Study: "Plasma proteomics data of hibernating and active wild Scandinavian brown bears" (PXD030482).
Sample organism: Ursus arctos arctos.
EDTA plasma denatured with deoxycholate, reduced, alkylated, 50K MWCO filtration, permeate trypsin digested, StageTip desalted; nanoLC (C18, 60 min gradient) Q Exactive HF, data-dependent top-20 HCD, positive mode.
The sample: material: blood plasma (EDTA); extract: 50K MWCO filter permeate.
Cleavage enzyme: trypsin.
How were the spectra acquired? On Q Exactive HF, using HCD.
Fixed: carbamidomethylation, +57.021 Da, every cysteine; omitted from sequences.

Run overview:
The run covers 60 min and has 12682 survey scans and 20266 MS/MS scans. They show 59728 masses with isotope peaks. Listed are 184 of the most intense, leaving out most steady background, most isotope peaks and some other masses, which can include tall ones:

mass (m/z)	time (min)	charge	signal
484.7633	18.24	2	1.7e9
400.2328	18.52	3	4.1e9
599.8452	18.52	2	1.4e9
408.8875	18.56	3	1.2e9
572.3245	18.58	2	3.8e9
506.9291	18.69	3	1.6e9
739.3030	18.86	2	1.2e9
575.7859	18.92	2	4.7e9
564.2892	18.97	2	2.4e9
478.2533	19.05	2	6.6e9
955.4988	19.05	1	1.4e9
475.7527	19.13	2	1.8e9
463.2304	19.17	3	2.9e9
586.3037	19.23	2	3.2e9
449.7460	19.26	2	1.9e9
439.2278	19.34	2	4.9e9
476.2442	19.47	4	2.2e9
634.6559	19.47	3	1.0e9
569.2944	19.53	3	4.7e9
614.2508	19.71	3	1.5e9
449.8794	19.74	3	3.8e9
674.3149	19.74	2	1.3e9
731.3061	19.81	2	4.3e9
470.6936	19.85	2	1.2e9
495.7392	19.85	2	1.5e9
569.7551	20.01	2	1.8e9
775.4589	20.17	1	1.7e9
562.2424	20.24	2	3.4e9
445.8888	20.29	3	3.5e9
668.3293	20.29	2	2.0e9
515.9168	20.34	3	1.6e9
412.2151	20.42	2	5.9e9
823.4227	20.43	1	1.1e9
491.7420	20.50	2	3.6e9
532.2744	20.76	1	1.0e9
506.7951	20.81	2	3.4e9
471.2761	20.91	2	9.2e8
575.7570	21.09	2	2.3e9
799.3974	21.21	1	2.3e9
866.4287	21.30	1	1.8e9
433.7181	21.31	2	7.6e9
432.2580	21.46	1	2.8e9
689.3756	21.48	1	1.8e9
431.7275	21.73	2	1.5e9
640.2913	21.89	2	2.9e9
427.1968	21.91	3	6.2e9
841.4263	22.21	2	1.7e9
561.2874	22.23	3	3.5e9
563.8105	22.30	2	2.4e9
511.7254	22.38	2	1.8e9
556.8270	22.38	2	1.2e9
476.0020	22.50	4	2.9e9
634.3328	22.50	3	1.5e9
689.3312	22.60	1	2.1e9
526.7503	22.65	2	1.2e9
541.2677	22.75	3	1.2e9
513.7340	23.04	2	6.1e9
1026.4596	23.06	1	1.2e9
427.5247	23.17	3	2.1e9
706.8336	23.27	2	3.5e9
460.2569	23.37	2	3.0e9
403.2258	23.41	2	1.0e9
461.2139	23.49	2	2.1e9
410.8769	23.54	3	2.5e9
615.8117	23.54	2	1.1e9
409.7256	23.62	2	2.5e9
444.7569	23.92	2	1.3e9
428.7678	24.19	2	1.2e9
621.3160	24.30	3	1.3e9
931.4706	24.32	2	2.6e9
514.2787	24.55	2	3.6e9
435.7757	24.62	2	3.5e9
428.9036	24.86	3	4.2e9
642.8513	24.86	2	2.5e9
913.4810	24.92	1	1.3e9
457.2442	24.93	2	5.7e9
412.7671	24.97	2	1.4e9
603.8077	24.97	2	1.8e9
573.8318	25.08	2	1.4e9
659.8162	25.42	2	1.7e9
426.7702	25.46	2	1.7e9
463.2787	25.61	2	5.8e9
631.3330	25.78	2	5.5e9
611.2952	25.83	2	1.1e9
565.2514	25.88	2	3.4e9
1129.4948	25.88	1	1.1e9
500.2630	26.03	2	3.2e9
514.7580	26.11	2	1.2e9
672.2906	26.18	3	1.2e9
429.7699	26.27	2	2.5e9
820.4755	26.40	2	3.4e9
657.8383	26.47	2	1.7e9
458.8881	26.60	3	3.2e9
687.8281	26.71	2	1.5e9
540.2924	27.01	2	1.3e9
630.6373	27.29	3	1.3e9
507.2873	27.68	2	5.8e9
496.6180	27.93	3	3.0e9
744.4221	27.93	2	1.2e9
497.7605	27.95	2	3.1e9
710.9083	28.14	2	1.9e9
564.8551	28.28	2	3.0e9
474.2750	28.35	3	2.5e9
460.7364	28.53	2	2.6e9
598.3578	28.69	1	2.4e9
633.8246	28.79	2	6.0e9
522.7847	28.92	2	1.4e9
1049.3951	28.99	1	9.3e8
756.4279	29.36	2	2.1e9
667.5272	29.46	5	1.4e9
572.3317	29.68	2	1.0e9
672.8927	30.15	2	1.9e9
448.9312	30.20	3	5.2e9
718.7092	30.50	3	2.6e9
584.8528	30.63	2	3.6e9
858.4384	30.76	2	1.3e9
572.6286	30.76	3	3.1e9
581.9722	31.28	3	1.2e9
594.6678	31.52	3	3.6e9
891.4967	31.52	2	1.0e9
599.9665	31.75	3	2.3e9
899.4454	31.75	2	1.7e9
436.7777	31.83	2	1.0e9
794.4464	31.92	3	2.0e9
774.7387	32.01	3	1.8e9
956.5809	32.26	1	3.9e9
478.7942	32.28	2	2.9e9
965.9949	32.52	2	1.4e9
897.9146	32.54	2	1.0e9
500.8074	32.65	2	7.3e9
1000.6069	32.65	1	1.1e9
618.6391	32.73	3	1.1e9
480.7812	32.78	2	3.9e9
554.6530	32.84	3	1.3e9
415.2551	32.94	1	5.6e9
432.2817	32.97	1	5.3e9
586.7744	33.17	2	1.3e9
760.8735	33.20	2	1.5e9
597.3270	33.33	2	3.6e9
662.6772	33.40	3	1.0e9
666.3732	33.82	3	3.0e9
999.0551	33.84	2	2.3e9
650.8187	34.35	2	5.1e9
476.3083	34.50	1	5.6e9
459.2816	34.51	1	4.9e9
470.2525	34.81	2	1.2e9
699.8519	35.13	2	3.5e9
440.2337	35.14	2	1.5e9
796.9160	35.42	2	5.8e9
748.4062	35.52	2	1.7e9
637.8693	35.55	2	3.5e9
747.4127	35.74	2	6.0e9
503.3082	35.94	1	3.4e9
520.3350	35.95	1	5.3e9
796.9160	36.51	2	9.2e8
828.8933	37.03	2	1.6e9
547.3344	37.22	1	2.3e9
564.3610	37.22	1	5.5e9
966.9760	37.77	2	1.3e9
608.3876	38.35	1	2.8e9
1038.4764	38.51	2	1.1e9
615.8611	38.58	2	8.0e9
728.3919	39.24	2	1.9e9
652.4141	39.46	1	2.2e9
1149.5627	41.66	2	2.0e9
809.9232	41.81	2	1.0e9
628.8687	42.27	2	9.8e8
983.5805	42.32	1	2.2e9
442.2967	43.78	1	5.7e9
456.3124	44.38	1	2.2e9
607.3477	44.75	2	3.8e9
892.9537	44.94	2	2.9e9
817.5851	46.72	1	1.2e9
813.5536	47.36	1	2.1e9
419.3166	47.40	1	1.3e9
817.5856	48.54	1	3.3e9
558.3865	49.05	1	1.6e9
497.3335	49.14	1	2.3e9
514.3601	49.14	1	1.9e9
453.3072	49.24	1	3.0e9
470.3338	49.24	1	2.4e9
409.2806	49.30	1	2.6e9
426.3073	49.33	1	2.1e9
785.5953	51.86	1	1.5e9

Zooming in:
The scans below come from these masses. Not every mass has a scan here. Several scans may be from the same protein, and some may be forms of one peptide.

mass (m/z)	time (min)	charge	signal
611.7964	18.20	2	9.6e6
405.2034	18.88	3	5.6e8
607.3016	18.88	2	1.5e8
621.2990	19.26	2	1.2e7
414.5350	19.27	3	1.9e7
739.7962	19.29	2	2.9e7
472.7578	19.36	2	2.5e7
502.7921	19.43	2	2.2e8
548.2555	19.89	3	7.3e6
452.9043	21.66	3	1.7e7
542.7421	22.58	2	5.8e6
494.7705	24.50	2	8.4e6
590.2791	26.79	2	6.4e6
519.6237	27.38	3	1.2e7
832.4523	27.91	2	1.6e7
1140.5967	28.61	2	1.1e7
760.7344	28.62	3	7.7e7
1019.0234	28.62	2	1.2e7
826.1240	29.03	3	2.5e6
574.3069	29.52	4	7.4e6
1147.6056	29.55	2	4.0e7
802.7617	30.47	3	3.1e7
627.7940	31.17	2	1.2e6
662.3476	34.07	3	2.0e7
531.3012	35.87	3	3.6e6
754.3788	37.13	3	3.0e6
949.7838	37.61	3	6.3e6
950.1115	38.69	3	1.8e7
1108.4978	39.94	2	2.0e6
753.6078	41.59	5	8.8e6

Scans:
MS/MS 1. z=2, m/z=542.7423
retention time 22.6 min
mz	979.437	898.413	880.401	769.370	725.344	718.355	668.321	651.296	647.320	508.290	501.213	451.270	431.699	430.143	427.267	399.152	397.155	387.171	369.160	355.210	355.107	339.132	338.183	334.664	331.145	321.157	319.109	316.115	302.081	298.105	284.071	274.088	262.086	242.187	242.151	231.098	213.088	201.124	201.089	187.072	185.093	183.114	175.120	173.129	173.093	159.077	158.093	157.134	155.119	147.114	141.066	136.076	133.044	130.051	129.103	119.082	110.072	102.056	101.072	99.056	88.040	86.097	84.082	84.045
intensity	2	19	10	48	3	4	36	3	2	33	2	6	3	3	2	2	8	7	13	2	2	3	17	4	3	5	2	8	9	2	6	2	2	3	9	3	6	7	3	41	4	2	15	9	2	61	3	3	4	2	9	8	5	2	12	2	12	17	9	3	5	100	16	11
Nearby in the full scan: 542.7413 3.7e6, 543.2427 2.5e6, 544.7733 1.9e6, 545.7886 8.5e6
Assignment: DAETCGLYR
Confidence: 99%
Protein: Complement C4-A isoform X1 (C4A, A0A8M1H0V4, Ursus maritimus)
Peak annotations: [(175.120, "y1"), (338.183, "y2"), (451.270, "y3"), (508.290, "y4"), (668.321, "y5"), (334.664, "y5++"), (769.370, "y6"), (898.413, "y7"), (187.072, "b2"), (316.115, "b3"), (158.093, "y1-NH3"), (321.157, "y2-NH3"), (651.296, "y5-NH3"), (880.401, "y7-H2O"), (298.105, "b3-H2O"), (399.152, "b4-H2O"), (88.040, "a1"), (159.077, "a2"), (173.093, "AE-CO internal"), (201.089, "AE internal"), (213.088, "ET-H2O internal"), (231.098, "ET internal"), (262.086, "TC internal"), (319.109, "TCG internal"), (331.145, "CGL internal"), (84.045, "imm E-H2O"), (86.097, "imm L/I"), (102.056, "imm E"), (133.044, "imm C(cam)"), (136.076, "imm Y")]

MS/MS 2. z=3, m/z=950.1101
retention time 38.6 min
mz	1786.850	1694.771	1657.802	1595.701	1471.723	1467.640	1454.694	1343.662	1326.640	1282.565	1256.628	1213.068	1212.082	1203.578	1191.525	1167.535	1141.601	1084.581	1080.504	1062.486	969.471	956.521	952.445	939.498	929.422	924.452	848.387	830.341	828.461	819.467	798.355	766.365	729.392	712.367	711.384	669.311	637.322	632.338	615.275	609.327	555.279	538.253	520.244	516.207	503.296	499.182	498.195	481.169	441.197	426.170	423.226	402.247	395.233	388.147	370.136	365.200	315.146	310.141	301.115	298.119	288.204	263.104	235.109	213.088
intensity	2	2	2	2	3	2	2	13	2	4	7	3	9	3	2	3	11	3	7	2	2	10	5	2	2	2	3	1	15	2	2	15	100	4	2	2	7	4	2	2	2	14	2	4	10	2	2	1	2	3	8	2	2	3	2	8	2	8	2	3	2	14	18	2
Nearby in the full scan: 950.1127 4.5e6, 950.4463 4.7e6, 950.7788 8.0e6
Assignment: DFYPPDIDVEWQSN[Deamidated]GQQVPETNIR
Confidence: 99%
Protein: Ig-like domain-containing protein (A0A452RR23, Ursus americanus)
Peak annotations: [(288.204, "y2"), (402.247, "y3"), (503.296, "y4"), (632.338, "y5"), (729.392, "y6"), (365.200, "y6++"), (828.461, "y7"), (956.521, "y8"), (1084.581, "y9"), (1141.601, "y10"), (1256.628, "y11"), (1343.662, "y12"), (1471.723, "y13"), (1657.802, "y14"), (1786.850, "y15"), (1212.082, "y21++"), (263.104, "b2"), (426.170, "b3"), (848.387, "b7"), (1062.486, "b9"), (1191.525, "b10"), (711.384, "y6-H2O"), (712.367, "y6-NH3"), (939.498, "y8-NH3"), (1326.640, "y12-NH3"), (1454.694, "y13-NH3"), (1203.578, "y21-NH3++"), (235.109, "a2"), (213.088, "PD internal"), (301.115, "N[Deamidated]GQ internal"), (310.141, "PPD internal"), (315.146, "WQ internal"), (388.147, "QSN[Deamidated]G internal"), (423.226, "PPDI internal"), (441.197, "PDID internal"), (538.253, "PPDID internal"), (555.279, "PETNI internal"), (637.322, "PPDIDV internal"), (669.311, "PDIDVE internal")]

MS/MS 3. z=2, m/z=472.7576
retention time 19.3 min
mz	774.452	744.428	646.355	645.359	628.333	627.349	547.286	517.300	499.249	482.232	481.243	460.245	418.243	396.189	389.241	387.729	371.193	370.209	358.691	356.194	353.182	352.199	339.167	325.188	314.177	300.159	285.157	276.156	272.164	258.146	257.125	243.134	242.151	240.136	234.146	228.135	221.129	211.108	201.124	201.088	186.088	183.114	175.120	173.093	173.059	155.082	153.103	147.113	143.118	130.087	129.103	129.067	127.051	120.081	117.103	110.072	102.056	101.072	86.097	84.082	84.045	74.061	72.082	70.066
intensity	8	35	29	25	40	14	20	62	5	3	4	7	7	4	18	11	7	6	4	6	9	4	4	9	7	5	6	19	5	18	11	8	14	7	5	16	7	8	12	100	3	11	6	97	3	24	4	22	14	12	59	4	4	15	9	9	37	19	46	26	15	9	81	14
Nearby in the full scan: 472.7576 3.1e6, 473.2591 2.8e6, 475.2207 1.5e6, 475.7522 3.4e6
Assignment: AEVQGALEK
Confidence: 99%
Protein: a variant or close relative of Complement C4-A isoform X1 (C4A, A0A8M1H0V4, Ursus maritimus)
Peak annotations: [(147.113, "y1"), (276.156, "y2"), (389.241, "y3"), (517.300, "y5"), (645.359, "y6"), (744.428, "y7"), (201.088, "b2"), (300.159, "b3"), (129.103, "y1-H2O"), (130.087, "y1-NH3"), (258.146, "y2-H2O"), (627.349, "y6-H2O"), (628.333, "y6-NH3"), (314.177, "y6-H2O++"), (173.093, "a2"), (272.164, "a3"), (129.067, "GA internal"), (186.088, "QG internal"), (228.135, "VQ internal"), (242.151, "GAL internal"), (243.134, "LE internal"), (257.125, "QGA internal"), (285.157, "VQG internal"), (356.194, "VQGA internal"), (370.209, "QGAL internal"), (371.193, "GALE internal"), (72.082, "imm V"), (84.045, "imm E-H2O"), (84.082, "imm K-NH3"), (86.097, "imm L/I"), (101.072, "imm Q"), (102.056, "imm E")]

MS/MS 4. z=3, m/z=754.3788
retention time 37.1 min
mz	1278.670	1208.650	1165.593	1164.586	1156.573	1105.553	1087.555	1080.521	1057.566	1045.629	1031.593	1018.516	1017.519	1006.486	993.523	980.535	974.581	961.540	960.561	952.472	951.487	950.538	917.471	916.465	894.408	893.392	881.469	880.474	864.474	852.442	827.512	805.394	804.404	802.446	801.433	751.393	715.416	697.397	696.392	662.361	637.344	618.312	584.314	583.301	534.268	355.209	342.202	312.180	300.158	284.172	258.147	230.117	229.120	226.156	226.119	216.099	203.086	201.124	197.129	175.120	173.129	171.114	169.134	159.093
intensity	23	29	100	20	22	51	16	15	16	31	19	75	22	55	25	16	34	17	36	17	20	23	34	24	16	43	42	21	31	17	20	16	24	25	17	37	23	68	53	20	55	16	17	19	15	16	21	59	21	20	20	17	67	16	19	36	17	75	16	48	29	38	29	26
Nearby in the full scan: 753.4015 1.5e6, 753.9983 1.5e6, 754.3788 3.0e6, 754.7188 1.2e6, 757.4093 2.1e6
Assignment: [Delta:H(2)C(2)]-EGAIHTEEIVYELNPLDHR
Confidence: 45%
Protein: Complement C4-A isoform X1 (C4A, A0A8M1H0V4, Ursus maritimus), if the peptide is right
Peak annotations: [(175.120, "y1"), (312.180, "y2"), (637.344, "y5"), (751.393, "y6"), (864.474, "y7"), (993.523, "y8"), (1156.573, "y9"), (534.268, "b5"), (893.392, "b8"), (1006.486, "b9"), (1105.553, "b10"), (805.394, "y13-NH3++"), (1087.555, "b10-H2O"), (342.202, "EIV internal")]

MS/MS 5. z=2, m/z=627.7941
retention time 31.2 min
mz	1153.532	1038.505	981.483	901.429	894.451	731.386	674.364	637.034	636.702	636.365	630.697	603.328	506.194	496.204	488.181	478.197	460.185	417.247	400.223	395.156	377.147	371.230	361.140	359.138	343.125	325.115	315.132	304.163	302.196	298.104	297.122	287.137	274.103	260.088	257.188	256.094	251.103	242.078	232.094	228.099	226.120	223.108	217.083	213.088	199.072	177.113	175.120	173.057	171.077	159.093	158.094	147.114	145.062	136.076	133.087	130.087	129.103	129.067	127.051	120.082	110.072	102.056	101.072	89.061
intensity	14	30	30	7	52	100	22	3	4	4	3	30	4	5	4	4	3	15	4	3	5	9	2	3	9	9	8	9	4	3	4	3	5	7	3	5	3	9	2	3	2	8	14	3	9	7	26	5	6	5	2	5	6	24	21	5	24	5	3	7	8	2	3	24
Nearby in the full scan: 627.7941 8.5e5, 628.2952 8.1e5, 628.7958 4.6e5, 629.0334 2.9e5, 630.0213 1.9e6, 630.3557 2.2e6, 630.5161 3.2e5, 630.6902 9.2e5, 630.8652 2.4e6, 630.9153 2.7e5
Assignment: TN[Deamidated]GSYGAWLER
Confidence: 99%
Protein: Complement C4-A isoform X1 (C4A, A0A8M1H0V4, Ursus maritimus)
Peak annotations: [(175.120, "y1"), (304.163, "y2"), (417.247, "y3"), (603.328, "y4"), (674.364, "y5"), (731.386, "y6"), (894.451, "y7"), (981.483, "y8"), (1038.505, "y9"), (1153.532, "y10"), (217.083, "b2"), (274.103, "b3"), (361.140, "b4"), (158.094, "y1-NH3"), (287.137, "y2-NH3"), (400.223, "y3-NH3"), (199.072, "b2-H2O"), (256.094, "b3-H2O"), (343.125, "b4-H2O"), (506.194, "b5-H2O"), (101.072, "GA-CO internal"), (127.051, "GS-H2O internal"), (129.067, "GA internal"), (145.062, "GS internal"), (173.057, "N[Deamidated]G internal"), (223.108, "SY-CO internal"), (242.078, "N[Deamidated]GS-H2O internal"), (251.103, "SY internal"), (260.088, "N[Deamidated]GS internal"), (102.056, "imm E"), (136.076, "imm Y"), (159.093, "imm W")]

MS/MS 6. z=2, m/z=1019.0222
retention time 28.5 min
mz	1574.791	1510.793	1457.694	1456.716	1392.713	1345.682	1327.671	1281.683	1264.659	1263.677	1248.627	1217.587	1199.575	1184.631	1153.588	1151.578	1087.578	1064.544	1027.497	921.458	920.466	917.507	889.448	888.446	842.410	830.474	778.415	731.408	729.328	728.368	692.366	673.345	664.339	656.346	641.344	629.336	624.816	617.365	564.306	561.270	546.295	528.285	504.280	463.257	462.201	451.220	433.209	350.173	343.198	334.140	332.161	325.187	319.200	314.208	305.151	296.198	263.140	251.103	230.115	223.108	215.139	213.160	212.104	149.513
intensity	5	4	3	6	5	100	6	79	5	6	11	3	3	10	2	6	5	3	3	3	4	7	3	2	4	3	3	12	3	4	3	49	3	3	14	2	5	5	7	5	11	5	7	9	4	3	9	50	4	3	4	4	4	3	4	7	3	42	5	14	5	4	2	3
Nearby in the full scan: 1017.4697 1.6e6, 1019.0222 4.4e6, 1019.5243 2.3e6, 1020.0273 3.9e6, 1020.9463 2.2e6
Assignment: SYVLTQPPSM[Oxidation]SVNLGQTAK
Confidence: 99%
Protein: Ig-like domain-containing protein (A0A452QLV6, Ursus americanus)
Peak annotations: [(319.200, "y3"), (504.280, "y5"), (617.365, "y6"), (731.408, "y7"), (830.474, "y8"), (917.507, "y9"), (1064.544, "y10"), (1151.578, "y11"), (1248.627, "y12"), (624.816, "y12++"), (1345.682, "y13"), (673.345, "y13++"), (1574.791, "y15"), (251.103, "b2"), (350.173, "b3"), (463.257, "b4"), (564.306, "b5"), (692.366, "b6"), (1087.578, "y11-CH4SO"), (1184.631, "y12-CH4SO"), (1281.683, "y13-CH4SO"), (1327.671, "y13-H2O"), (641.344, "y13-CH4SO++"), (664.339, "y13-H2O++"), (1456.716, "y14-NH3"), (728.368, "y14-H2O++"), (1510.793, "y15-CH4SO"), (332.161, "b3-H2O"), (546.295, "b5-H2O"), (223.108, "a2"), (212.104, "TQ-H2O internal"), (213.160, "VL internal"), (215.139, "LT internal"), (230.115, "TQ internal"), (263.140, "YV internal"), (296.198, "VLT-H2O internal"), (314.208, "VLT internal"), (325.187, "LTQ-H2O internal"), (343.198, "LTQ internal")]

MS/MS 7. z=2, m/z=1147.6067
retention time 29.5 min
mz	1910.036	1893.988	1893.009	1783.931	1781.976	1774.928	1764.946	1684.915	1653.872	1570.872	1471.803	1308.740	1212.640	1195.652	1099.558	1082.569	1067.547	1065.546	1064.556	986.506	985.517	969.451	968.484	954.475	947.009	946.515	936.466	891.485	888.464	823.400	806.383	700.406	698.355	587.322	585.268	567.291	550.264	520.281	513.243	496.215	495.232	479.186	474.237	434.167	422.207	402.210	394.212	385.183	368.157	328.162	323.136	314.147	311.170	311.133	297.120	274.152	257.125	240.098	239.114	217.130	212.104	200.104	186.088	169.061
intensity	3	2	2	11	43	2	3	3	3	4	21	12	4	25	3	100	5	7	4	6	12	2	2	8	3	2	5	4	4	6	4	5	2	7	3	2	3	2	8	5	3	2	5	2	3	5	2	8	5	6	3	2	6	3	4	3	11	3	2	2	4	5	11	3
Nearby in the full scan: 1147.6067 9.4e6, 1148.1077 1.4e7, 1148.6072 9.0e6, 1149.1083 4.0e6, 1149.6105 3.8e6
Assignment: none found

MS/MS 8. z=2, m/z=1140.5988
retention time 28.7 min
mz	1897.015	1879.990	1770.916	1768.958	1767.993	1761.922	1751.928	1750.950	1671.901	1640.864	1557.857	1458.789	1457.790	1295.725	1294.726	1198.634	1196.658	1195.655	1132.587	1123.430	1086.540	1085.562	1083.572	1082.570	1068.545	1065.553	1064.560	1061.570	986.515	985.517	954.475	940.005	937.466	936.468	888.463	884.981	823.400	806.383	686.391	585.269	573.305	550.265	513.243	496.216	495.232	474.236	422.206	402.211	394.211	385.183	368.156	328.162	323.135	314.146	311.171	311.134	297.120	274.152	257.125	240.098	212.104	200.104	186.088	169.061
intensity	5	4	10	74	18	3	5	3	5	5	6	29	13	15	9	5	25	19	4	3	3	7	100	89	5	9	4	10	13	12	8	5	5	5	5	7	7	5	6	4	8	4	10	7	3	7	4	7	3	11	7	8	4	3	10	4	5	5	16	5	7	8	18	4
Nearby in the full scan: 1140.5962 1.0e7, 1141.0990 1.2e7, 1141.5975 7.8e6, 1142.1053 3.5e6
Assignment: GQAQQPNVYVLPPPRDEMIK
Confidence: 99%
Protein: Ig-like domain-containing protein (A0A452RR23, Ursus americanus)
Peak annotations: [(888.463, "y7"), (985.517, "y8"), (1082.570, "y9"), (1195.655, "y10"), (1294.726, "y11"), (1457.790, "y12"), (186.088, "b2"), (257.125, "b3"), (385.183, "b4"), (513.243, "b5"), (1198.634, "b11"), (1064.560, "y9-H2O"), (1065.553, "y9-NH3"), (940.005, "y16-NH3++"), (169.061, "b2-NH3"), (240.098, "b3-NH3"), (368.156, "b4-NH3"), (495.232, "b5-H2O"), (496.216, "b5-NH3"), (806.383, "b8-NH3"), (936.468, "b17-H2O++"), (311.171, "PNV internal"), (328.162, "QAQ internal"), (474.236, "PNVY internal"), (573.305, "PNVYV internal"), (686.391, "PNVYVL internal"), (986.515, "y8 isotope"), (1083.572, "y9 isotope"), (1196.658, "y10 isotope")]

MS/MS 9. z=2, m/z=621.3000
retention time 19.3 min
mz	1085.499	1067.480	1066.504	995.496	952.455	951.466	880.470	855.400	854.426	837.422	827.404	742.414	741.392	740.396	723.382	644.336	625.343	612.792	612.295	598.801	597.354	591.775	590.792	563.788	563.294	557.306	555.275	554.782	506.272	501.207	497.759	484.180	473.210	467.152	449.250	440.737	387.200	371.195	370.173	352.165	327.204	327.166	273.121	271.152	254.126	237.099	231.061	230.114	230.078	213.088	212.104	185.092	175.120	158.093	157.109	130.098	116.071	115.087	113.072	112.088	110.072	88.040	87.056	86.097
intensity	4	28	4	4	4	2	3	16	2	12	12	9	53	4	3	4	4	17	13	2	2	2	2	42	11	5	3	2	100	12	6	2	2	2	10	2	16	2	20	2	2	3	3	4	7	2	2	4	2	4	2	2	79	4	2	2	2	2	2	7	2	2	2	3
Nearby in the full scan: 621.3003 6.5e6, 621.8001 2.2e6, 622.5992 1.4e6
Assignment: DS[Formyl]NRPSGIPDR
Confidence: 90%
Protein: Ig-like domain-containing protein (A0A452QLV6, Ursus americanus)
Peak annotations: [(175.120, "y1"), (387.200, "y3"), (557.306, "y5"), (644.336, "y6"), (741.392, "y7"), (449.250, "y8++"), (506.272, "y9++"), (563.788, "y10++"), (231.061, "b2"), (501.207, "b4"), (855.400, "b8"), (952.455, "b9"), (1067.480, "b10"), (157.109, "y1-H2O"), (158.093, "y1-NH3"), (273.121, "y2-NH3"), (370.173, "y3-NH3"), (723.382, "y7-H2O"), (880.470, "y8-NH3"), (440.737, "y8-NH3++"), (497.759, "y9-NH3++"), (554.782, "y10-H2O++"), (555.275, "y10-NH3++"), (484.180, "b4-NH3"), (88.040, "a1"), (473.210, "a4"), (827.404, "a8"), (612.295, "p-H2O++"), (612.792, "p-NH3++"), (185.092, "PS internal"), (213.088, "PD internal"), (230.078, "S[Formyl]N internal"), (271.152, "NR internal"), (86.097, "imm L/I"), (87.056, "imm N"), (112.088, "imm R-NH3")]

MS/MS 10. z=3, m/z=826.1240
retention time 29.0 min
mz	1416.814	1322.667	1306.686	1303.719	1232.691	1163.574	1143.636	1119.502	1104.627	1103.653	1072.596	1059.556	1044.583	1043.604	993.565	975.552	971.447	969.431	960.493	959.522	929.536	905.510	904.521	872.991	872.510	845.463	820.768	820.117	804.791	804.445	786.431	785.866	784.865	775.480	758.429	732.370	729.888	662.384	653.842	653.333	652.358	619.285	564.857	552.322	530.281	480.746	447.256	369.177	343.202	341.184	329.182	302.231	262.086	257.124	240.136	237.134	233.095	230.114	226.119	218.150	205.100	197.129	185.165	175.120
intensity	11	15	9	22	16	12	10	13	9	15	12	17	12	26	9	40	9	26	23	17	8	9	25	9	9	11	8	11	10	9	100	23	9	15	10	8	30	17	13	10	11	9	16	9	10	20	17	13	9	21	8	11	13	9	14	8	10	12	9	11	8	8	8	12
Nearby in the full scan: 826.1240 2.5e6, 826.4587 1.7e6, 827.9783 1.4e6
Assignment: not identified

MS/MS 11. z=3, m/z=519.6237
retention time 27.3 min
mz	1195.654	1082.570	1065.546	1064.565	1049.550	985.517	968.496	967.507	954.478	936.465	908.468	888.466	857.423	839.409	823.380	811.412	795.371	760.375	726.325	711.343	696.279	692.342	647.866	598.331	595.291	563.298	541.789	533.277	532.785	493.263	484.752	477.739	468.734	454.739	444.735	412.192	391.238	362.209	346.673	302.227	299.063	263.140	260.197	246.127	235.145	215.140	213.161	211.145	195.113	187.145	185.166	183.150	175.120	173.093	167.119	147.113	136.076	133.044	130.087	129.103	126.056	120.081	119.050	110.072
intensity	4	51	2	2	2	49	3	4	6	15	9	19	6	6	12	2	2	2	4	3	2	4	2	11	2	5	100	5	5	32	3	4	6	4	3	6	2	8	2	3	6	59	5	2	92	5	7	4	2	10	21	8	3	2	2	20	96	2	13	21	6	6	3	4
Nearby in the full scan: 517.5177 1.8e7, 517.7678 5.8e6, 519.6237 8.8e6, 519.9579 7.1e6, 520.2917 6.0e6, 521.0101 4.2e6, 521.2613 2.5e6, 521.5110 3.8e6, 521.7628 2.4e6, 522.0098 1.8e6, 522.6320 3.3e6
Relative to scan 8, this peptide measures about 723.33 Da lighter. The peaks in common include that scan's y7, y8, y9 and y10.
Assignment: VYVLPPPRDEMIK
Confidence: 99%
Protein: Ig-like domain-containing protein (A0A452RR23, Ursus americanus)
Peak annotations: [(147.113, "y1"), (260.197, "y2"), (391.238, "y3"), (888.466, "y7"), (444.735, "y7++"), (985.517, "y8"), (493.263, "y8++"), (1082.570, "y9"), (541.789, "y9++"), (1195.654, "y10"), (598.331, "y10++"), (647.866, "y11++"), (263.140, "b2"), (362.209, "b3"), (129.103, "y1-H2O"), (130.087, "y1-NH3"), (967.507, "y8-H2O"), (968.496, "y8-NH3"), (484.752, "y8-NH3++"), (1064.565, "y9-H2O"), (1065.546, "y9-NH3"), (532.785, "y9-H2O++"), (533.277, "y9-NH3++"), (235.145, "a2"), (167.119, "PP-CO internal"), (183.150, "LP-CO internal"), (185.166, "VL-CO internal"), (195.113, "PP internal"), (211.145, "LP internal"), (213.161, "VL internal"), (563.298, "PPPRD internal"), (692.342, "PPPRDE internal"), (726.325, "PPRDEM internal"), (136.076, "imm Y")]

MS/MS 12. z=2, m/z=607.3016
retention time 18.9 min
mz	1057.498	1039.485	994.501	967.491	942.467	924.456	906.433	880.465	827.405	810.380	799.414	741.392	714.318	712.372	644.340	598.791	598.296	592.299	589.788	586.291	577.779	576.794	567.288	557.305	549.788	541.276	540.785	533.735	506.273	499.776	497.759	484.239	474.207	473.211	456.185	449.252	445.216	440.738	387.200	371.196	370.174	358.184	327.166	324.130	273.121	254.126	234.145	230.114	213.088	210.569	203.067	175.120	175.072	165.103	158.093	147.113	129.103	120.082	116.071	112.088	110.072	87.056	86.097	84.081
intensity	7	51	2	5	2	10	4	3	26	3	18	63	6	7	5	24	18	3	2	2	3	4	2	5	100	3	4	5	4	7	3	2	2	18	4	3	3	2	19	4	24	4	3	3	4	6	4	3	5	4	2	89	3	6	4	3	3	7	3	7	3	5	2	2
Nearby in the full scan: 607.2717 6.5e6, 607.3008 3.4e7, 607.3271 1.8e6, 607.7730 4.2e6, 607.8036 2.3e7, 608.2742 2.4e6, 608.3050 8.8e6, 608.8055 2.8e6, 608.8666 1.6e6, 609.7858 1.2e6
Relative to scan 9, this peptide measures about 28.00 Da lighter. The peaks in common include scan 9's y1, y3, y5, y6, y7, y8++ and y9++. Moved by the same mass: that scan's b2 to 203.067, b4 to 473.211, b8 to 827.405, b9 to 924.456, b10 to 1039.485.
Assignment: DSNRPSGIPDR
Confidence: 99%
Protein: Ig-like domain-containing protein (A0A452QLV6, Ursus americanus)
Peak annotations: [(175.120, "y1"), (387.200, "y3"), (557.305, "y5"), (644.340, "y6"), (741.392, "y7"), (371.196, "y7++"), (449.252, "y8++"), (506.273, "y9++"), (549.788, "y10++"), (203.067, "b2"), (473.211, "b4"), (714.318, "b7"), (827.405, "b8"), (924.456, "b9"), (1039.485, "b10"), (158.093, "y1-NH3"), (273.121, "y2-NH3"), (370.174, "y3-NH3"), (880.465, "y8-NH3"), (440.738, "y8-NH3++"), (994.501, "y9-NH3"), (497.759, "y9-NH3++"), (540.785, "y10-H2O++"), (541.276, "y10-NH3++"), (456.185, "b4-NH3"), (810.380, "b8-NH3"), (175.072, "a2"), (445.216, "a4"), (799.414, "a8"), (598.296, "p-H2O++"), (598.791, "p-NH3++"), (213.088, "PD internal"), (358.184, "SNR internal"), (86.097, "imm L/I"), (87.056, "imm N"), (112.088, "imm R-NH3")]

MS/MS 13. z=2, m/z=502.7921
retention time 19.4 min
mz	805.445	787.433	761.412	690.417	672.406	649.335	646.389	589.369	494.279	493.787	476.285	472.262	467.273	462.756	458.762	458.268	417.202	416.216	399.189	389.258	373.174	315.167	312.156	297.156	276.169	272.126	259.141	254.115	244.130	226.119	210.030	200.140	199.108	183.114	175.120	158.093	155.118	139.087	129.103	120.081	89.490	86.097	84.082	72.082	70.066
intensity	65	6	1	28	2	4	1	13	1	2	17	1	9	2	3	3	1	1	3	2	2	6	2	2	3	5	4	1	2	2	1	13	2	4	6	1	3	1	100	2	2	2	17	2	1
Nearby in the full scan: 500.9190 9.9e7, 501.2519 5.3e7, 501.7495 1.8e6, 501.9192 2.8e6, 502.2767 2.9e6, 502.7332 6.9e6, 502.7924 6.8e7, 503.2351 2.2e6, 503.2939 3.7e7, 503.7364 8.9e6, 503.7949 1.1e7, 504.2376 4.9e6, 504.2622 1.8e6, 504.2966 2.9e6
Assignment: AKDTLSITR
Confidence: 99%
Protein: Ig-like domain-containing protein (A0A452RR23, Ursus americanus)
Peak annotations: [(175.120, "y1"), (276.169, "y2"), (476.285, "y4"), (589.369, "y5"), (690.417, "y6"), (805.445, "y7"), (467.273, "y8++"), (200.140, "b2"), (315.167, "b3"), (416.216, "b4"), (158.093, "y1-NH3"), (259.141, "y2-NH3"), (672.406, "y6-H2O"), (787.433, "y7-H2O"), (458.762, "y8-NH3++"), (183.114, "b2-NH3"), (297.156, "b3-H2O"), (399.189, "b4-NH3"), (493.787, "p-H2O++"), (494.279, "p-NH3++"), (244.130, "KD internal"), (417.202, "DTLS internal"), (84.082, "imm K-NH3"), (86.097, "imm L/I")]

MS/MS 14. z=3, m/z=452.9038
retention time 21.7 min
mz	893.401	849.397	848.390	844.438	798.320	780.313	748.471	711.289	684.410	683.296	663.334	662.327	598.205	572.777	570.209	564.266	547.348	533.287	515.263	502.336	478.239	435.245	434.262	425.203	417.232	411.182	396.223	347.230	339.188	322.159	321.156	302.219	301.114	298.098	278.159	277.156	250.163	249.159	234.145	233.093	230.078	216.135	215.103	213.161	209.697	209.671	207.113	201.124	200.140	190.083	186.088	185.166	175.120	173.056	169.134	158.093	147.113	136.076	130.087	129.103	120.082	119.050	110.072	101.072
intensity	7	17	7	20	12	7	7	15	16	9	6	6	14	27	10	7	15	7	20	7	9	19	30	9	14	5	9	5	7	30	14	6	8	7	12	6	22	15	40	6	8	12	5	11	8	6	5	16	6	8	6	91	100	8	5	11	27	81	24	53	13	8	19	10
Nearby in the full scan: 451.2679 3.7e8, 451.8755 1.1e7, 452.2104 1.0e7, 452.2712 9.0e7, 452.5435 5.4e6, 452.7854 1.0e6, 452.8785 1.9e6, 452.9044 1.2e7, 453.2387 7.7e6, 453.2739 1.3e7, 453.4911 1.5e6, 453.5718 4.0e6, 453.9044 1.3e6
Assignment: LVDGQCHISLSK
Confidence: 99%
Protein: Complement C4-A isoform X1 (C4A, A0A8M1H0V4, Ursus maritimus)
Peak annotations: [(147.113, "y1"), (234.145, "y2"), (347.230, "y3"), (434.262, "y4"), (547.348, "y5"), (684.410, "y6"), (844.438, "y7"), (515.263, "y9++"), (572.777, "y10++"), (213.161, "b2"), (129.103, "y1-H2O"), (130.087, "y1-NH3"), (216.135, "y2-H2O"), (417.232, "y4-NH3"), (478.239, "y8-NH3++"), (564.266, "y10-NH3++"), (185.166, "a2"), (301.114, "DGQ internal"), (411.182, "CHI internal"), (101.072, "imm Q"), (110.072, "imm H")]

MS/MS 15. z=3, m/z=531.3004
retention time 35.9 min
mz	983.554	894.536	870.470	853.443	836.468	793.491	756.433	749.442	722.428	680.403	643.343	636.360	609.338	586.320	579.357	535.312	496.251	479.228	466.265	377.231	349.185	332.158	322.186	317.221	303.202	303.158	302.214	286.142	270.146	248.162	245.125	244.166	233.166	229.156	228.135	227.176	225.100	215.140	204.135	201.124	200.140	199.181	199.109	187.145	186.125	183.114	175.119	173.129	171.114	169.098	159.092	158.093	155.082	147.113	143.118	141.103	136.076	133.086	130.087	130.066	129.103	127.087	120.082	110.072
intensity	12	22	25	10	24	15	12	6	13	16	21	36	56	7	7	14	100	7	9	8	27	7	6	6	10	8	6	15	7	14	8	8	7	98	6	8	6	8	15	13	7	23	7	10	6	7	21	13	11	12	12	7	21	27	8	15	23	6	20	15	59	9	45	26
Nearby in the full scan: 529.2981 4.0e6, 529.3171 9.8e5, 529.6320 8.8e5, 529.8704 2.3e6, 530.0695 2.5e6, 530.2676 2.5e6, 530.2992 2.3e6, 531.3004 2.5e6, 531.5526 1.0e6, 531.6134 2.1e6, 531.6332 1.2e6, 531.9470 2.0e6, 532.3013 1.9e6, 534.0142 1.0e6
Assignment: KTDIQGLNLLFSSR
Confidence: 99%
Protein: Complement C4-A isoform X1 (C4A, A0A8M1H0V4, Ursus maritimus)
Peak annotations: [(175.119, "y1"), (349.185, "y3"), (496.251, "y4"), (609.338, "y5"), (722.428, "y6"), (836.468, "y7"), (586.320, "b5"), (643.343, "b6"), (756.433, "b7"), (870.470, "b8"), (983.554, "b9"), (158.093, "y1-NH3"), (245.125, "y2-NH3"), (332.158, "y3-NH3"), (479.228, "y4-NH3"), (853.443, "b8-NH3"), (120.082, "imm F")]

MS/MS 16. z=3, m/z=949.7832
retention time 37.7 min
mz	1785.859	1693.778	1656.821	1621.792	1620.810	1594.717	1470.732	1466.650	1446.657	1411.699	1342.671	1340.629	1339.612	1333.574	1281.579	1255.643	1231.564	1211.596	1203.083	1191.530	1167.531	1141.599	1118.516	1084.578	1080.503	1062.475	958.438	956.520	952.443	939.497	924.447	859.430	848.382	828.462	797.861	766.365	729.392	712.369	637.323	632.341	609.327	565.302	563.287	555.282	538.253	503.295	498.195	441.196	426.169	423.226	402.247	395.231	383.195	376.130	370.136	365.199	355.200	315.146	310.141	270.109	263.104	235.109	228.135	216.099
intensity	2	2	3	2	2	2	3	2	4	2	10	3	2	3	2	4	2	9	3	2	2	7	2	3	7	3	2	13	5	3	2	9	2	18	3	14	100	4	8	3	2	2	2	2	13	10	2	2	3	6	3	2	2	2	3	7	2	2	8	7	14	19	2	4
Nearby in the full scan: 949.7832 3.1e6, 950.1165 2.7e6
Relative to scan 2, the neutral mass is about 0.98 Da lighter. The peaks in common include that scan's y4, y5, y6, y6++, y7, y8, y9 and y10. Shifted by that mass: that scan's y11 to 1255.643, y12 to 1342.671, y13 to 1470.732, y14 to 1656.821, y15 to 1785.859.
Assignment: DFYPPDIDVEWQSNGQQVPETNIR
Confidence: 99%
Protein: Ig-like domain-containing protein (A0A452RR23, Ursus americanus)
Peak annotations: [(402.247, "y3"), (503.295, "y4"), (632.341, "y5"), (729.392, "y6"), (365.199, "y6++"), (828.462, "y7"), (956.520, "y8"), (1084.578, "y9"), (1141.599, "y10"), (1255.643, "y11"), (1342.671, "y12"), (1470.732, "y13"), (1656.821, "y14"), (1785.859, "y15"), (1211.596, "y21++"), (263.104, "b2"), (426.169, "b3"), (848.382, "b7"), (1062.475, "b9"), (1191.530, "b10"), (712.369, "y6-NH3"), (939.497, "y8-NH3"), (1203.083, "y21-NH3++"), (235.109, "a2"), (216.099, "QS internal"), (228.135, "QV internal"), (310.141, "PPD internal"), (315.146, "WQ internal"), (423.226, "PPDI internal"), (538.253, "PPDID internal"), (555.282, "PETNI internal"), (637.323, "PPDIDV internal")]

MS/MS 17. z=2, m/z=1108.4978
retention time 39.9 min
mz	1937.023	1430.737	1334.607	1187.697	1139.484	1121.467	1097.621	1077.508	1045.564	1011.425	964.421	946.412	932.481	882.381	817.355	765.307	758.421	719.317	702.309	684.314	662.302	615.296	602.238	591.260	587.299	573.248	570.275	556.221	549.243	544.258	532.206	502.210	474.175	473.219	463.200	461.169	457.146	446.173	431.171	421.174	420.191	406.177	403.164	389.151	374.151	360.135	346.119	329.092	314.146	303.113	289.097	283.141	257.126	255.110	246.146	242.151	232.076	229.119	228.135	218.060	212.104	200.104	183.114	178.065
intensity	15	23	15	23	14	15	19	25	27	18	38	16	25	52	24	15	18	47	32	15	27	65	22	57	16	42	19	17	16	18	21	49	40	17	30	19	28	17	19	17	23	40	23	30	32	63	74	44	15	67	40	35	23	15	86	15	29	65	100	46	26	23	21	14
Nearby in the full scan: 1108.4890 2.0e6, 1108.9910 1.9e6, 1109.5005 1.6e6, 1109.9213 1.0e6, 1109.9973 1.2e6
Assignment: AACAQLSDFLQEYGAQGCQV
Confidence: 99%
Protein: Complement C4-A isoform X1 (C4A, A0A8M1H0V4, Ursus maritimus)
Peak annotations: [(246.146, "y2"), (406.177, "y3"), (463.200, "y4"), (591.260, "y5"), (662.302, "y6"), (719.317, "y7"), (882.381, "y8"), (1011.425, "y9"), (1139.484, "y10"), (303.113, "b3"), (374.151, "b4"), (502.210, "b5"), (615.296, "b6"), (817.355, "b8"), (964.421, "b9"), (1077.508, "b10"), (1334.607, "b12"), (228.135, "y2-H2O"), (229.119, "y2-NH3"), (389.151, "y3-NH3"), (446.173, "y4-NH3"), (1121.467, "y10-H2O"), (684.314, "b7-H2O"), (946.412, "b9-H2O"), (587.299, "a6"), (200.104, "AQ internal"), (218.060, "GC internal"), (232.076, "AC internal"), (242.151, "QL internal"), (257.126, "GAQ internal"), (289.097, "CQ internal"), (314.146, "GAQG internal"), (346.119, "QGC internal"), (360.135, "CAQ internal"), (403.164, "QEY-H2O internal"), (420.191, "YGAQ internal"), (421.174, "QEY internal"), (431.171, "ACAQ internal"), (473.219, "CAQL internal")]

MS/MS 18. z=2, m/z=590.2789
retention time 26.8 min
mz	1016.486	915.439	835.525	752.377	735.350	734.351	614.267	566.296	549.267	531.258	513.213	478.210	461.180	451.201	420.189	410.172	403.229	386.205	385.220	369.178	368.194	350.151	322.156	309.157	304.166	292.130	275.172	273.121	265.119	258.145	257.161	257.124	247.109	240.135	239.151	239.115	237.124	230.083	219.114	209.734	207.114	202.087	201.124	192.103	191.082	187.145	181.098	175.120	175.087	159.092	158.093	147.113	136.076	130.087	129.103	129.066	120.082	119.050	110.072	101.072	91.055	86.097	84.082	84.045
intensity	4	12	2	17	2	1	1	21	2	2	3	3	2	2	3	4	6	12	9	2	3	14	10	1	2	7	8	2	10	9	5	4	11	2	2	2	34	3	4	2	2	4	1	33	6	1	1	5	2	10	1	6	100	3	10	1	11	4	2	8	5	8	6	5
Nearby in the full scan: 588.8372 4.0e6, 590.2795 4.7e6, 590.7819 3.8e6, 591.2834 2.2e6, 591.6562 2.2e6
Assignment: YTYWYQQK
Confidence: 99%
Protein: Ig-like domain-containing protein (A0A452QLV6, Ursus americanus)
Peak annotations: [(147.113, "y1"), (275.172, "y2"), (403.229, "y3"), (566.296, "y4"), (752.377, "y5"), (915.439, "y6"), (1016.486, "y7"), (265.119, "b2"), (614.267, "b4"), (129.103, "y1-H2O"), (130.087, "y1-NH3"), (257.161, "y2-H2O"), (258.145, "y2-NH3"), (385.220, "y3-H2O"), (386.205, "y3-NH3"), (549.267, "y4-NH3"), (735.350, "y5-NH3"), (247.109, "b2-H2O"), (410.172, "b3-H2O"), (237.124, "a2"), (257.124, "QQ internal"), (292.130, "YQ internal"), (322.156, "YW-CO internal"), (350.151, "YW internal"), (420.189, "YQQ internal"), (451.201, "TYW internal"), (478.210, "WYQ internal"), (513.213, "YWY internal"), (84.045, "imm Q-NH3"), (84.082, "imm K-NH3"), (101.072, "imm Q"), (136.076, "imm Y"), (159.092, "imm W")]

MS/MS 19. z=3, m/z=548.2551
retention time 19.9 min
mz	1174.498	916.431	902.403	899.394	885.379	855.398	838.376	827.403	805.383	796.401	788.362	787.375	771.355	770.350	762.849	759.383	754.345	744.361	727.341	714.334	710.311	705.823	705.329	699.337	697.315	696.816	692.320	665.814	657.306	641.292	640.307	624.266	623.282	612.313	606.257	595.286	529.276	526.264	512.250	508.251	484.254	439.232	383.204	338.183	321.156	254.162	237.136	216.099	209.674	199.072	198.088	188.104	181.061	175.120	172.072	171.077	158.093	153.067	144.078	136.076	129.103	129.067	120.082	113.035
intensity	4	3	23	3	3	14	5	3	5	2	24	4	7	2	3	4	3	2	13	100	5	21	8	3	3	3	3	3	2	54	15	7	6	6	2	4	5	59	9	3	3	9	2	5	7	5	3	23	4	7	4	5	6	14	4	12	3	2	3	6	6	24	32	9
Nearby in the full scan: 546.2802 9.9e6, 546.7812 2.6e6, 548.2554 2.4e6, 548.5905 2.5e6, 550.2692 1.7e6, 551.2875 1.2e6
Assignment: TNPREEQFN[Deamidated]STYR
Confidence: 98%
Protein: Ig-like domain-containing protein (A0A452RR23, Ursus americanus)
Peak annotations: [(175.120, "y1"), (338.183, "y2"), (439.232, "y3"), (526.264, "y4"), (641.292, "y5"), (788.362, "y6"), (1174.498, "y9"), (665.814, "y10++"), (714.334, "y11++"), (771.355, "y12++"), (216.099, "b2"), (727.341, "b6"), (855.398, "b7"), (158.093, "y1-NH3"), (321.156, "y2-NH3"), (508.251, "y4-H2O"), (623.282, "y5-H2O"), (624.266, "y5-NH3"), (770.350, "y6-H2O"), (899.394, "y7-NH3"), (705.329, "y11-H2O++"), (705.823, "y11-NH3++"), (762.849, "y12-NH3++"), (198.088, "b2-H2O"), (199.072, "b2-NH3"), (710.311, "b6-NH3"), (838.376, "b7-NH3"), (188.104, "a2"), (827.403, "a7"), (254.162, "PR internal"), (383.204, "PRE internal"), (512.250, "PREE internal"), (640.307, "PREEQ internal"), (787.375, "PREEQF internal"), (120.082, "imm F"), (136.076, "imm Y")]

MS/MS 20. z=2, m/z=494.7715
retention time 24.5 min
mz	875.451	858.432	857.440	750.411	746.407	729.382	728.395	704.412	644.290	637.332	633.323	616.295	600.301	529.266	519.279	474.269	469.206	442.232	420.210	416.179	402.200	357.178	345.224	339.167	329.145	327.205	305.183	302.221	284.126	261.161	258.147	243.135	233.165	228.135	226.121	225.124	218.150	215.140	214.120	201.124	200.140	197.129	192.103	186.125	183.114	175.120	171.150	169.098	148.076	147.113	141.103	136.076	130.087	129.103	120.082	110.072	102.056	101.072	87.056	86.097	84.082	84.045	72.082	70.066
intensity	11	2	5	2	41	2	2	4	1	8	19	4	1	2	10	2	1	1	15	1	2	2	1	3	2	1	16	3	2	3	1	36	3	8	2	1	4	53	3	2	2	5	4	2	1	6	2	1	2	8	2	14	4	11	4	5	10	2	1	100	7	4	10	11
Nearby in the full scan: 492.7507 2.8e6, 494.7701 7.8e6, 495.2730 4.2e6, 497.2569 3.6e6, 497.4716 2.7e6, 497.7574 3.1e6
Assignment: LELNVDSAK
Confidence: 99%
Protein: Complement C4-A isoform X1 (C4A, A0A8M1H0V4, Ursus maritimus)
Peak annotations: [(147.113, "y1"), (218.150, "y2"), (305.183, "y3"), (420.210, "y4"), (519.279, "y5"), (633.323, "y6"), (746.407, "y7"), (875.451, "y8"), (243.135, "b2"), (129.103, "y1-H2O"), (130.087, "y1-NH3"), (200.140, "y2-H2O"), (201.124, "y2-NH3"), (402.200, "y4-H2O"), (616.295, "y6-NH3"), (728.395, "y7-H2O"), (729.382, "y7-NH3"), (857.440, "y8-H2O"), (225.124, "b2-H2O"), (215.140, "a2"), (186.125, "NV-CO internal"), (214.120, "NV internal"), (228.135, "LN internal"), (327.205, "LNV internal"), (329.145, "NVD internal"), (339.167, "ELN-H2O internal"), (357.178, "ELN internal"), (416.179, "NVDS internal"), (442.232, "LNVD internal"), (72.082, "imm V"), (84.045, "imm E-H2O"), (84.082, "imm K-NH3"), (86.097, "imm L/I"), (87.056, "imm N"), (102.056, "imm E")]

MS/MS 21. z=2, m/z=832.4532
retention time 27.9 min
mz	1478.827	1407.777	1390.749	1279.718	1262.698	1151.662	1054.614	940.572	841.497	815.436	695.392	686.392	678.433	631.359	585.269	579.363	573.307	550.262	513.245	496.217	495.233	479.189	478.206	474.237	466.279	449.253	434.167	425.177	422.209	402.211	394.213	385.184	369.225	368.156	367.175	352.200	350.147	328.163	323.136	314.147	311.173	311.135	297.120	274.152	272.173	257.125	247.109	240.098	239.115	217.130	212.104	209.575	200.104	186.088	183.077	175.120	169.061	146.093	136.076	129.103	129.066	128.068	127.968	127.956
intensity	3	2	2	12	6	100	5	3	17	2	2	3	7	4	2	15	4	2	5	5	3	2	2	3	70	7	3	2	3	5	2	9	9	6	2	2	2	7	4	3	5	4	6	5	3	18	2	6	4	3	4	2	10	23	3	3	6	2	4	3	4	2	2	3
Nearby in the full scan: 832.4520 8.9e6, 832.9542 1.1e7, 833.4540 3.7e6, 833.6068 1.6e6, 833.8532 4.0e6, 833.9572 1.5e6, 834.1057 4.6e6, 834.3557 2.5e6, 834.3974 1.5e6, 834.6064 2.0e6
Against scan 8, the neutral mass is about 616.29 Da lighter. Shared peaks include that scan's b2, b3, b4 and b5. Shifted by that mass: scan 8's y7 to 272.173 (y2 here), y8 to 369.225 (y3 here), y9 to 466.279 (y4 here), y10 to 579.363 (y5 here), y11 to 678.433 (y6 here).
Assignment: GQAQQPNVYVLPPPR
Confidence: 99%
Protein: Ig-like domain-containing protein (A0A452RR23, Ursus americanus)
Peak annotations: [(175.120, "y1"), (272.173, "y2"), (369.225, "y3"), (466.279, "y4"), (579.363, "y5"), (678.433, "y6"), (841.497, "y7"), (940.572, "y8"), (1054.614, "y9"), (1151.662, "y10"), (1279.718, "y11"), (1407.777, "y12"), (1478.827, "y13"), (186.088, "b2"), (257.125, "b3"), (385.184, "b4"), (513.245, "b5"), (352.200, "y3-NH3"), (449.253, "y4-NH3"), (1262.698, "y11-NH3"), (1390.749, "y12-NH3"), (169.061, "b2-NH3"), (239.115, "b3-H2O"), (240.098, "b3-NH3"), (367.175, "b4-H2O"), (368.156, "b4-NH3"), (495.233, "b5-H2O"), (496.217, "b5-NH3"), (200.104, "QA internal"), (212.104, "PN internal"), (311.173, "PNV internal"), (328.163, "QAQ internal"), (474.237, "PNVY internal"), (573.307, "PNVYV internal"), (686.392, "PNVYVL internal"), (136.076, "imm Y")]

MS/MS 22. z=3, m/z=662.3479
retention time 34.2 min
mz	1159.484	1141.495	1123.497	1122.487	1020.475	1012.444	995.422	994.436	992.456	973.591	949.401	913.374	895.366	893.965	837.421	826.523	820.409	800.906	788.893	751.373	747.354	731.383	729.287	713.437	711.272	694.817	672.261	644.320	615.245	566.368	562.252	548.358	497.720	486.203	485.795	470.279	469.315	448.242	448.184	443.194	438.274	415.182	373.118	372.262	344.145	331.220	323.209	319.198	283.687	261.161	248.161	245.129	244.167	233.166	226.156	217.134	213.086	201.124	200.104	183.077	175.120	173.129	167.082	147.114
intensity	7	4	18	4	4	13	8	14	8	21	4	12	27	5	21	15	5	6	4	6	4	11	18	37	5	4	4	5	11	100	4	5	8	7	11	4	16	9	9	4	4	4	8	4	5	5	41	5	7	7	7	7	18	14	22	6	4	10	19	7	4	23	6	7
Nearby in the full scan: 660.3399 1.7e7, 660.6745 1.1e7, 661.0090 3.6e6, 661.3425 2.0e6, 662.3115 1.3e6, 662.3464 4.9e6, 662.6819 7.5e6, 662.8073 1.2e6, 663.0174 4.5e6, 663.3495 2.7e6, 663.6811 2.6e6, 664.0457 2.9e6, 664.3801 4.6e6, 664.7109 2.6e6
Assignment: CPDLEGGPSVFIFPPKPK
Confidence: 98%
Protein: a variant or close relative of Ig-like domain-containing protein (A0A452RR23, Ursus americanus)
Peak annotations: [(147.114, "y1"), (244.167, "y2"), (372.262, "y3"), (469.315, "y4"), (566.368, "y5"), (283.687, "y5++"), (713.437, "y6"), (826.523, "y7"), (973.591, "y8"), (373.118, "b3"), (486.203, "b4"), (615.245, "b5"), (729.287, "b7"), (913.374, "b9"), (1012.444, "b10"), (226.156, "y2-H2O"), (711.272, "b7-H2O"), (895.366, "b9-H2O"), (994.436, "b10-H2O"), (1141.495, "b11-H2O"), (213.086, "PD internal"), (217.134, "FP-CO internal"), (233.166, "FI-CO internal"), (245.129, "FP internal"), (261.161, "FI internal"), (323.209, "PPK internal"), (415.182, "DLEG internal"), (470.279, "FPPK internal")]

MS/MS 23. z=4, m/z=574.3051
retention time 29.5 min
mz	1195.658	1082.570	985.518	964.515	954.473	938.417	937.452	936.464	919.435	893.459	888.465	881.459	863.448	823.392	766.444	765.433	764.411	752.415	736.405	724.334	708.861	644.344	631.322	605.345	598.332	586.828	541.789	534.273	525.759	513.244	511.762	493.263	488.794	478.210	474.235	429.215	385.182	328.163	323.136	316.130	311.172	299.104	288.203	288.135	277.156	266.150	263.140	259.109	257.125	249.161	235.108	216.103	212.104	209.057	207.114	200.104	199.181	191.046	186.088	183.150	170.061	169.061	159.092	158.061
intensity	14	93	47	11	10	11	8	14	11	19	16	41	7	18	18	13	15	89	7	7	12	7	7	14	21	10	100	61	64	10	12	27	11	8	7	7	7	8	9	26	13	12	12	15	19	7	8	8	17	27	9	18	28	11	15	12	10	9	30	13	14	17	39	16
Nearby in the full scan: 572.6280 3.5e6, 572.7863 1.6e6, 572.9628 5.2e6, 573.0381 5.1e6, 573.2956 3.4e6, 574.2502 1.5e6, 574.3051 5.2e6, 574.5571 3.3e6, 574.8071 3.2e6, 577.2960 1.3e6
Assignment: no peptide assigned

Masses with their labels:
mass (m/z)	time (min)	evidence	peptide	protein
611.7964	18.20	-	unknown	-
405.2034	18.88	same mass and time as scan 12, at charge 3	DSNRPSGIPDR	Ig-like domain-containing protein (A0A452QLV6)
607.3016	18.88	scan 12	DSNRPSGIPDR	Ig-like domain-containing protein (A0A452QLV6)
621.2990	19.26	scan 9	DS[Formyl]NRPSGIPDR	Ig-like domain-containing protein (A0A452QLV6)
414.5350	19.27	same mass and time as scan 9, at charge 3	DS[Formyl]NRPSGIPDR	Ig-like domain-containing protein (A0A452QLV6)
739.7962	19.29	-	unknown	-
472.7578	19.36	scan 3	AEVQGALEK	a variant or close relative of C4A
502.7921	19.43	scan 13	AKDTLSITR	Ig-like domain-containing protein (A0A452RR23)
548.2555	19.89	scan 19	TNPREEQFN[Deamidated]STYR	Ig-like domain-containing protein (A0A452RR23)
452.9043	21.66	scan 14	LVDGQCHISLSK	C4A
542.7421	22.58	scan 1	DAETCGLYR	C4A
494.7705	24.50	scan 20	LELNVDSAK	C4A
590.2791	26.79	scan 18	YTYWYQQK	Ig-like domain-containing protein (A0A452QLV6)
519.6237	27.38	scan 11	VYVLPPPRDEMIK	Ig-like domain-containing protein (A0A452RR23)
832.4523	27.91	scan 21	GQAQQPNVYVLPPPR	Ig-like domain-containing protein (A0A452RR23)
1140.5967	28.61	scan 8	GQAQQPNVYVLPPPRDEMIK	Ig-like domain-containing protein (A0A452RR23)
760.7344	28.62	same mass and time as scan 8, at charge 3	GQAQQPNVYVLPPPRDEMIK	Ig-like domain-containing protein (A0A452RR23)
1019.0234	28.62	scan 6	SYVLTQPPSM[Oxidation]SVNLGQTAK	Ig-like domain-containing protein (A0A452QLV6)
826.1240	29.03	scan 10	unknown	-
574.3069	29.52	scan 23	unknown	-
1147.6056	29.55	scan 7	unknown	-
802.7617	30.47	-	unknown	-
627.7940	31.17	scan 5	TN[Deamidated]GSYGAWLER	C4A
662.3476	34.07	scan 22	CPDLEGGPSVFIFPPKPK	a variant or close relative of Ig-like domain-containing protein (A0A452RR23)
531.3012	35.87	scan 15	KTDIQGLNLLFSSR	C4A
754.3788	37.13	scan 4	[Delta:H(2)C(2)]-EGAIHTEEIVYELNPLDHR (only a guess)	C4A, if the peptide is right
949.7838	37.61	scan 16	DFYPPDIDVEWQSNGQQVPETNIR	Ig-like domain-containing protein (A0A452RR23)
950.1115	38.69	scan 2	DFYPPDIDVEWQSN[Deamidated]GQQVPETNIR	Ig-like domain-containing protein (A0A452RR23)
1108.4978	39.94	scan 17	AACAQLSDFLQEYGAQGCQV	C4A
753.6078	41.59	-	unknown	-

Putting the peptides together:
- Scans 1, 3, 5, 14, 15, 17 and 20: 7 peptides of Complement C4-A isoform X1 (C4A, A0A8M1H0V4, Ursus maritimus) or of its close relatives. Scan 4 may belong here too.
- Scans 2, 8, 11, 13, 16, 19, 21 and 22: 7 peptides of Ig-like domain-containing protein (A0A452RR23, Ursus americanus) or of its close relatives.
- Scans 6, 9, 12 and 18: 3 peptides of Ig-like domain-containing protein (A0A452QLV6, Ursus americanus). These scans cover residues 3-21, 33-40 and 52-62 of its 106 residues.